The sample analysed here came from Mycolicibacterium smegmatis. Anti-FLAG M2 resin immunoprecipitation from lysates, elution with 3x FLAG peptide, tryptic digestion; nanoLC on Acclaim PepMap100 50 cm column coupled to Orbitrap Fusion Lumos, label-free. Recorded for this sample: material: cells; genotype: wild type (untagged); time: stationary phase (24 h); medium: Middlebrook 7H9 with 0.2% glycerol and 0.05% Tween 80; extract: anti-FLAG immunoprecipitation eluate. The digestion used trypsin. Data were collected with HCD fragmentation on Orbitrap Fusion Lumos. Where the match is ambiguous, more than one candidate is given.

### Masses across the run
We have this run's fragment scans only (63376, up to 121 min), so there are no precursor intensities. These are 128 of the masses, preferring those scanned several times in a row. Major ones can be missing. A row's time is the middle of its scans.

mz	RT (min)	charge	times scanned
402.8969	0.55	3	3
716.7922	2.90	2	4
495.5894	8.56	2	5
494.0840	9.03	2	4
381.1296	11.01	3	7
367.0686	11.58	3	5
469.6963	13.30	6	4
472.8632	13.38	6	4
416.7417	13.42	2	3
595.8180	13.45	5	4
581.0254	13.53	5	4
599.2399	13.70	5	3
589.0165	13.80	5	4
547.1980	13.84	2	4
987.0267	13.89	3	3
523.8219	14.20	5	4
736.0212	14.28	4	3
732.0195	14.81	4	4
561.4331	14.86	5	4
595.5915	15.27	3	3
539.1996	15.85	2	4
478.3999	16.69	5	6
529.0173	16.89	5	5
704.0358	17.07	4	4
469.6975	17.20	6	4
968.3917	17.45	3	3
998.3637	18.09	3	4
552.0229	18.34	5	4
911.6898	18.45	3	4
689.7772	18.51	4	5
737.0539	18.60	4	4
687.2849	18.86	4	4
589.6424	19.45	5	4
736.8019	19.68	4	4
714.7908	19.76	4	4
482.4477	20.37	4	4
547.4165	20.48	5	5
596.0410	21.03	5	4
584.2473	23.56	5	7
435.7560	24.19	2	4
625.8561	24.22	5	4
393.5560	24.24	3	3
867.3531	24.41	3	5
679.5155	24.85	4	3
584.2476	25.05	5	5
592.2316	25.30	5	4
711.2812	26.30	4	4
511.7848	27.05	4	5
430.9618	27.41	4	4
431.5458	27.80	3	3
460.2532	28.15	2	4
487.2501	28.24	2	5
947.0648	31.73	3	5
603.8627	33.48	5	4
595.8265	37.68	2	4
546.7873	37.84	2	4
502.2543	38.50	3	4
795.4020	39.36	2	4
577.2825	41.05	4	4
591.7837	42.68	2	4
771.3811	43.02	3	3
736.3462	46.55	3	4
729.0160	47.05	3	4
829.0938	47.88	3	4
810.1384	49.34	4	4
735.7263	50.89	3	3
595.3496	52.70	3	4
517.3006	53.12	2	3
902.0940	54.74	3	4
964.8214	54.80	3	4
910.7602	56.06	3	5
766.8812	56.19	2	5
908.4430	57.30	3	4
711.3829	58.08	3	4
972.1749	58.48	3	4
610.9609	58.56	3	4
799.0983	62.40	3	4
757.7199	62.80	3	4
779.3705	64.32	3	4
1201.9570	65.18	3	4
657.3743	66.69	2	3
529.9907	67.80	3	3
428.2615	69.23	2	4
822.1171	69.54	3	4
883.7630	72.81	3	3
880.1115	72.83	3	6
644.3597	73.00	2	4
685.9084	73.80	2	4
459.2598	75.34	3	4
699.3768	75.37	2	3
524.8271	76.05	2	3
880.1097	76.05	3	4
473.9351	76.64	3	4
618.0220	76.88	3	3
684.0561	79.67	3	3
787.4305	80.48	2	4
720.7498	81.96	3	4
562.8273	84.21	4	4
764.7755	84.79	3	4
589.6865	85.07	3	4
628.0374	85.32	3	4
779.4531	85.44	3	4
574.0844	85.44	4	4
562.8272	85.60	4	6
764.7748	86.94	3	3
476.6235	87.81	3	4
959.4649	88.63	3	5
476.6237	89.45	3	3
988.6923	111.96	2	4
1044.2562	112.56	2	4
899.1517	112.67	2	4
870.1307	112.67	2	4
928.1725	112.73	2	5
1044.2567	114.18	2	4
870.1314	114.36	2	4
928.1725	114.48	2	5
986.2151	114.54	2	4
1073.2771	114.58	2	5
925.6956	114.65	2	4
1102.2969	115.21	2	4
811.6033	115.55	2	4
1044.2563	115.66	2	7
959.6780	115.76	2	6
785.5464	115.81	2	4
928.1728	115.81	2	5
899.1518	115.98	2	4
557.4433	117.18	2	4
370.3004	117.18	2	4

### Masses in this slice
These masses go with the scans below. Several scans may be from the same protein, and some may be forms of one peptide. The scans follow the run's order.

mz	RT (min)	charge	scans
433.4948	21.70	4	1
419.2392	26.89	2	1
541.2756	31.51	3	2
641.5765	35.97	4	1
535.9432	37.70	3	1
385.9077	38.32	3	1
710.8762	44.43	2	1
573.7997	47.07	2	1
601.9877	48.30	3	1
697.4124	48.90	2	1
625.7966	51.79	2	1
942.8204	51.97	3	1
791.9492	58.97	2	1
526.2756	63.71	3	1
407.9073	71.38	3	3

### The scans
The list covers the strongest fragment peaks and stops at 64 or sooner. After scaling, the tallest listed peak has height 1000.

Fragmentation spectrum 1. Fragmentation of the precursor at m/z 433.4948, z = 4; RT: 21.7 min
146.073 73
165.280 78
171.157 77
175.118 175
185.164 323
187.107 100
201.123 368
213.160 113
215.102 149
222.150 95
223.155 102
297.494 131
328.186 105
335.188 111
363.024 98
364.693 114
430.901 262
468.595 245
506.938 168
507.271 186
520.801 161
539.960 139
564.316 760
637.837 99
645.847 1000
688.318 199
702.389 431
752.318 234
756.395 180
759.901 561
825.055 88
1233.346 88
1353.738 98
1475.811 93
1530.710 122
Ion assignments: 175.118 -> y1, 756.395 -> y6, 520.801 -> y8(2+), 564.316 -> y9(2+), 645.847 -> y10(2+), 430.901 -> y10(3+), 702.389 -> y11(2+), 468.595 -> y11(3+), 759.901 -> y12(2+), 506.938 -> y12(3+), 539.960 -> y13(3+), 213.160 -> b2, 328.186 -> b3, 185.164 -> a2, 187.107 -> internal VD-CO, 215.102 -> internal VD, 507.271 -> y12(3+) 13C
Best candidate: LVDLYSKRPQVQER
Estimated confidence: 99%

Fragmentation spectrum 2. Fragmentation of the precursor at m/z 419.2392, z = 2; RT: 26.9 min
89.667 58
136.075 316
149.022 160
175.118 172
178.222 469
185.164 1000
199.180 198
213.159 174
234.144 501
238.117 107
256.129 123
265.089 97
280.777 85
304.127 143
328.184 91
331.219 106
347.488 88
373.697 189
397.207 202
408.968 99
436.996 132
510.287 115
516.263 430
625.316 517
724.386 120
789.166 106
Ion assignments: 234.144 -> y2, 397.207 -> y3, 510.287 -> y4, 625.316 -> y5, 724.386 -> y6, 213.159 -> b2, 328.184 -> b3, 185.164 -> a2, 136.075 -> immonium Y
Best candidate: LVDLYSK
Estimated confidence: 99%

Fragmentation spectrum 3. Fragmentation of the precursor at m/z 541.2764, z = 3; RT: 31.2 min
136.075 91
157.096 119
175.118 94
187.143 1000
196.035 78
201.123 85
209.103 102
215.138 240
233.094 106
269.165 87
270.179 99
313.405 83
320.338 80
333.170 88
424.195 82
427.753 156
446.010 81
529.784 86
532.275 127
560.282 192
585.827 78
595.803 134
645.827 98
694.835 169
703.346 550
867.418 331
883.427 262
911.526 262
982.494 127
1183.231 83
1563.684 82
Ion assignments: 175.118 -> y1, 911.526 -> y8, 529.784 -> y9(2+), 645.827 -> y11(2+), 233.094 -> b2
Best candidate: TMVTMM[Oxidation]PEALTKPR
Estimated confidence: 85%
Close rivals: TMVTM[Oxidation]MPEALTKPR [5%]

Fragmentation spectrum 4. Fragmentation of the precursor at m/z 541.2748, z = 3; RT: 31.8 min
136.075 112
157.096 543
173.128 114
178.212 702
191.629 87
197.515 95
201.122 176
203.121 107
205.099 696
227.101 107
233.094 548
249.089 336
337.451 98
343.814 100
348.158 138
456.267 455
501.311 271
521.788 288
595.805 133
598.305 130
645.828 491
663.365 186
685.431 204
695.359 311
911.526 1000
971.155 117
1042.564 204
The same precursor as scan 3. A modification may sit on another residue here, which would move the fragments between the two sites. The peaks in common include that scan's b2, y8 and y11(2+).
Ion assignments: 501.311 -> y4, 685.431 -> y6, 911.526 -> y8, 456.267 -> y8(2+), 1042.564 -> y9, 521.788 -> y9(2+), 645.828 -> y11(2+), 695.359 -> y12(2+), 233.094 -> b2, 663.365 -> y12-CH4SO(2+), 205.099 -> a2, 173.128 -> internal VT-CO, 201.122 -> internal VT, 227.101 -> internal PE, 249.089 -> internal TM[Oxidation], 348.158 -> internal VTM[Oxidation]
Best candidate: TMVTM[Oxidation]MPEALTKPR
Estimated confidence: 90%

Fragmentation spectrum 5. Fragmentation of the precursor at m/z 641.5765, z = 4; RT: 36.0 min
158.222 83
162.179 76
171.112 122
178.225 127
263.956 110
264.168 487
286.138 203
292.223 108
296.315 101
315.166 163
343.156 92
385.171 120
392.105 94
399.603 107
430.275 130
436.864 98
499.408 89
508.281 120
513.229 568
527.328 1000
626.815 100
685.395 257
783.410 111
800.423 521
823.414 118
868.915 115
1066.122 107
Ion assignments: 430.275 -> y4, 527.328 -> y5, 264.168 -> y5(2+), 685.395 -> y7, 800.423 -> y8, 171.112 -> b2, 286.138 -> b3, 315.166 -> internal AGVS
Best candidate: AVDAGVSAISVSNHGGNNLDGTPAAIR
Estimated confidence: 60%

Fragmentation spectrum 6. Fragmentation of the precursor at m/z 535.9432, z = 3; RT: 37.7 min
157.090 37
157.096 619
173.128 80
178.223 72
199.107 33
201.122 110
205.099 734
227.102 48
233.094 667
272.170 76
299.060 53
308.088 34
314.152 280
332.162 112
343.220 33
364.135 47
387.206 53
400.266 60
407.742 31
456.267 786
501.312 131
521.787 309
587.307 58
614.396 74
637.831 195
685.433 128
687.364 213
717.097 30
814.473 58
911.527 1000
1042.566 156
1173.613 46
Against scan 4, the neutral mass is about 15.99 Da lighter. Shared peaks include that scan's b2, y4, y6, y8, y8(2+), y9 and y9(2+). Shifted by that mass, divided by the ion's charge: scan 4's y11(2+) to 637.831, y12(2+) to 687.364.
Ion assignments: 272.170 -> y2, 400.266 -> y3, 501.312 -> y4, 614.396 -> y5, 685.433 -> y6, 343.220 -> y6(2+), 814.473 -> y7, 407.742 -> y7(2+), 911.527 -> y8, 456.267 -> y8(2+), 1042.566 -> y9, 521.787 -> y9(2+), 1173.613 -> y10, 587.307 -> y10(2+), 637.831 -> y11(2+), 687.364 -> y12(2+), 233.094 -> b2, 332.162 -> b3, 314.152 -> b3-H2O, 205.099 -> a2, 173.128 -> internal VT-CO, 199.107 -> internal PE-CO, 201.122 -> internal VT, 227.102 -> internal PE, 364.135 -> internal TMM
Best candidate: TMVTMMPEALTKPR
Estimated confidence: 99%

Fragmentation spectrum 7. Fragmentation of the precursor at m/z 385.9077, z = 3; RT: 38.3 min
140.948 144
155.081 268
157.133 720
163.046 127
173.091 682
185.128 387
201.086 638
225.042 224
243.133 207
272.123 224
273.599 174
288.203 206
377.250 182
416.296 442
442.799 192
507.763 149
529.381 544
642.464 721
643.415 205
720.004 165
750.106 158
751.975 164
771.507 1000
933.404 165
Ion assignments: 416.296 -> y3, 529.381 -> y4, 642.464 -> y5, 771.507 -> y6, 442.799 -> y7(2+), 201.086 -> b2, 272.123 -> b3, 377.250 -> y6-H2O(2+), 173.091 -> a2, 157.133 -> internal AL-CO, 185.128 -> internal AL, 243.133 -> internal LE
Best candidate: AEALELILRK
Estimated confidence: 99%

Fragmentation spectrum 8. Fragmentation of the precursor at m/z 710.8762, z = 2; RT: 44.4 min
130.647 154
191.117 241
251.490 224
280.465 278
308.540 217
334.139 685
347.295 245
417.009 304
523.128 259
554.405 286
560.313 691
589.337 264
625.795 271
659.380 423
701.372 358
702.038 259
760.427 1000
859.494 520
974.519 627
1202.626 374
Ion assignments: 560.313 -> y5, 659.380 -> y6, 760.427 -> y7, 859.494 -> y8, 974.519 -> y9, 1202.626 -> y11, 334.139 -> b3, 191.117 -> a2
Best candidate: FADLDVTVVQTGR
Estimated confidence: 99%

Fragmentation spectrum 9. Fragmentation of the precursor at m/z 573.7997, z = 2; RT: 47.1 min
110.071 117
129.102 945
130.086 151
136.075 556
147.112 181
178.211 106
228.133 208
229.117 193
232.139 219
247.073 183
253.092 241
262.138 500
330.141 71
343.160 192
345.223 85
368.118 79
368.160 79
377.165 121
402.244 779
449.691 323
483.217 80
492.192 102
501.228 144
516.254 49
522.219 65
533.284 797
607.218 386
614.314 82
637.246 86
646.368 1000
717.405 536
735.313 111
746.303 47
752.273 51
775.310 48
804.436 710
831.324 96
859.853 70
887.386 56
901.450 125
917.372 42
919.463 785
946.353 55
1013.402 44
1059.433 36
Ion assignments: 232.139 -> y2, 345.223 -> y3, 402.244 -> y4, 533.284 -> y5, 646.368 -> y6, 717.405 -> y7, 804.436 -> y8, 919.463 -> y9, 228.133 -> b3, 343.160 -> b4, 501.228 -> b6, 614.314 -> b7, 516.254 -> y5-NH3, 901.450 -> y9-H2O, 483.217 -> b6-H2O, 229.117 -> internal ID
Best candidate: GGIDSALMGLGR
Estimated confidence: 99%

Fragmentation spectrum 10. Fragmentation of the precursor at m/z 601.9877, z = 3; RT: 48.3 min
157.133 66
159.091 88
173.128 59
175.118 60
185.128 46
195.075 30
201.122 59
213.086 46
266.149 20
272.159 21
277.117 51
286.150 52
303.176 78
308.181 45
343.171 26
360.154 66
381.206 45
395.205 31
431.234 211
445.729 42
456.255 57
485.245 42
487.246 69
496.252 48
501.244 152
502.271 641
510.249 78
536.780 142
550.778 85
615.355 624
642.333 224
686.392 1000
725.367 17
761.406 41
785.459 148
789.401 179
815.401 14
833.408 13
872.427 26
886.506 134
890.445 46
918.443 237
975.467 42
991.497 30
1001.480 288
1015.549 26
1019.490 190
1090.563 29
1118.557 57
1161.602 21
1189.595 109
Ion assignments: 175.118 -> y1, 303.176 -> y2, 431.234 -> y3, 502.271 -> y4, 615.355 -> y5, 308.181 -> y5(2+), 686.392 -> y6, 785.459 -> y7, 886.506 -> y8, 1015.549 -> y9, 343.171 -> b3, 456.255 -> b4, 642.333 -> b5, 789.401 -> b6, 395.205 -> b6(2+), 918.443 -> b7, 1019.490 -> b8, 510.249 -> b8(2+), 1118.557 -> b9, 1189.595 -> b10, 286.150 -> y2-NH3, 485.245 -> y4-NH3, 1001.480 -> b8-H2O, 501.244 -> b8-H2O(2+), 550.778 -> b9-H2O(2+), 761.406 -> a6, 890.445 -> a7, 991.497 -> a8, 1090.563 -> a9, 1161.602 -> a10, 157.133 -> internal AI-CO, 173.128 -> internal TV-CO, 185.128 -> internal AI, 201.122 -> internal TV, 272.159 -> internal TVA, 277.117 -> internal FE, 159.091 -> immonium W
Best candidate: ARDIWFETVAIAQQR
Estimated confidence: 99%

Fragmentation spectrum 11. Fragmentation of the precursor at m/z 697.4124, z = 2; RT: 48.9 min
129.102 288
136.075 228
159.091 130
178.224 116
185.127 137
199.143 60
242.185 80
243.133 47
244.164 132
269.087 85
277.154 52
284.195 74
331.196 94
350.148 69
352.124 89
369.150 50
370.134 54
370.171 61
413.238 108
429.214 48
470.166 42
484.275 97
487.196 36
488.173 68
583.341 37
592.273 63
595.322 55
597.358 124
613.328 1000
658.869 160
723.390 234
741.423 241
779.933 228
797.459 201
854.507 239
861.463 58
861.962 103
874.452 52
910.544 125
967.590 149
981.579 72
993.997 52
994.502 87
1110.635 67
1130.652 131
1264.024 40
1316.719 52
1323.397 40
Ion assignments: 797.459 -> y8, 910.544 -> y9, 981.579 -> y10, 185.127 -> b2, 284.195 -> b3, 413.238 -> b4, 484.275 -> b5, 597.358 -> b6
Best candidate: ALVEALVPGQLAGR
Estimated confidence: 90%

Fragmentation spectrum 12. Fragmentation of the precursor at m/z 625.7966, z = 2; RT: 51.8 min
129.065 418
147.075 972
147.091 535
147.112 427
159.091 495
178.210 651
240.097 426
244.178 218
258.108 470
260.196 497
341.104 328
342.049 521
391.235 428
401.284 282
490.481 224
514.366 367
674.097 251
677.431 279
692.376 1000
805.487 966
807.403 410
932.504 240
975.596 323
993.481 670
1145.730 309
Ion assignments: 147.112 -> y1, 260.196 -> y2, 391.235 -> y3, 692.376 -> y6, 807.403 -> y7, 993.481 -> y8, 258.108 -> b2, 240.097 -> b2-H2O, 159.091 -> immonium W
Best candidate: EQWDGPFMLK
Estimated confidence: 99%

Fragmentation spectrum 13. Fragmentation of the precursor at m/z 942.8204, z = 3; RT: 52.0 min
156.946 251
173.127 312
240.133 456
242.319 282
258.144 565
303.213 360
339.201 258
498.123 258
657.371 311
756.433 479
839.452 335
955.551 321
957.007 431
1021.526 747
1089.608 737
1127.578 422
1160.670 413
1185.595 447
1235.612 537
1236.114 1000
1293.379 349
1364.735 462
Ion assignments: 303.213 -> y2, 657.371 -> y6, 756.433 -> y7, 1089.608 -> y10, 1364.735 -> y13, 839.452 -> y16(2+), 1127.578 -> y21(2+), 1235.612 -> y23(2+), 258.144 -> b3, 240.133 -> b3-H2O, 339.201 -> b4-H2O, 1236.114 -> y23(2+) 13C
Best candidate: GVTVTDNVESFAELGFAPHVVGAPEKR
Estimated confidence: 90%

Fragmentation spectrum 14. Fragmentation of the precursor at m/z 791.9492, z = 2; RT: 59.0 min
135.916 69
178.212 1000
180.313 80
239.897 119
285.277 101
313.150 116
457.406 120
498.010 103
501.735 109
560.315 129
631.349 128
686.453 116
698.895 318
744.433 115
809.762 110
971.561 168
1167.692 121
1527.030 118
Ion assignments: 560.315 -> y5, 631.349 -> y6, 744.433 -> y7, 971.561 -> y9, 698.895 -> y13(2+), 313.150 -> internal PNT
Best candidate: VSPNTLQVLASALNR
Estimated confidence: 90%

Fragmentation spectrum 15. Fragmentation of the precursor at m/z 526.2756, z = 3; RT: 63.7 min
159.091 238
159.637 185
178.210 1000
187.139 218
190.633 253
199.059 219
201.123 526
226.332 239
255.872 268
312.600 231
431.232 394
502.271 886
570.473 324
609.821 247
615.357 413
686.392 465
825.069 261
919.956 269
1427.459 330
Compared with scan 10, the neutral mass is about 227.14 Da lighter. Recurring here: scan 10's y3, y4, y5 and y6.
Ion assignments: 431.232 -> y3, 502.271 -> y4, 615.357 -> y5, 686.392 -> y6, 201.123 -> a2, 159.091 -> immonium W
Best candidate: DIWFETVAIAQQR
Estimated confidence: 90%

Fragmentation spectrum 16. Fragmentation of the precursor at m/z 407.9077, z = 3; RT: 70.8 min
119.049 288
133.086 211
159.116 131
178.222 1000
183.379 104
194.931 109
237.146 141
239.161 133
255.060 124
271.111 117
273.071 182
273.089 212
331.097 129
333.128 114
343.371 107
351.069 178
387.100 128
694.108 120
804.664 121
Ion assignments: -
Best candidate: unassigned

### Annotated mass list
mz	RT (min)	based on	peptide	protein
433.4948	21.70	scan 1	LVDLYSKRPQVQER	folE
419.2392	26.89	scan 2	LVDLYSK	folE
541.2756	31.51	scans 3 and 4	TMVTM[Oxidation]MPEALTKPR	mftD
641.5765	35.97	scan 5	AVDAGVSAISVSNHGGNNLDGTPAAIR (uncertain)	mftD, if the peptide is right
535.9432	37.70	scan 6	TMVTMMPEALTKPR	mftD
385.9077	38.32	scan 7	AEALELILRK	folE
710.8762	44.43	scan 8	FADLDVTVVQTGR	Glycosyl transferase, WecB/TagA/CpsF family (I7GFX3)
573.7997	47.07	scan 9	GGIDSALMGLGR	mftD
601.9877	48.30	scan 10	ARDIWFETVAIAQQR	mftD
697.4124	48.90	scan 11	ALVEALVPGQLAGR	Glycosyl transferase, WecB/TagA/CpsF family (I7GFX3)
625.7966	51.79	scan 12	EQWDGPFMLK	mftD
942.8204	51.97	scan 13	GVTVTDNVESFAELGFAPHVVGAPEKR	mftD
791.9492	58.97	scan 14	VSPNTLQVLASALNR	Glycosyl transferase, WecB/TagA/CpsF family (I7GFX3)
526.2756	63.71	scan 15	DIWFETVAIAQQR	mftD
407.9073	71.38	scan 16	unknown	-

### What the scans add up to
- Scans 1, 2 and 7: 3 peptides of GTP cyclohydrolase 1 (folE, I7FU46). These scans cover residues 123-136 and 194-203 of its 203 residues.
- Scans 3, 4, 6, 9, 10, 12, 13 and 15: 6 peptides of Pre-mycofactocin synthase (mftD, A0QSB9). These scans cover residues 4-18, 38-64, 183-196, 248-257 and 359-370 of its 399 residues. Scan 5 may belong here too.
- Scans 8, 11 and 14: 3 peptides of Glycosyl transferase, WecB/TagA/CpsF family (MSMEI_5801, I7GFX3). These scans cover residues 68-80, 112-126 and 156-169 of its 317 residues.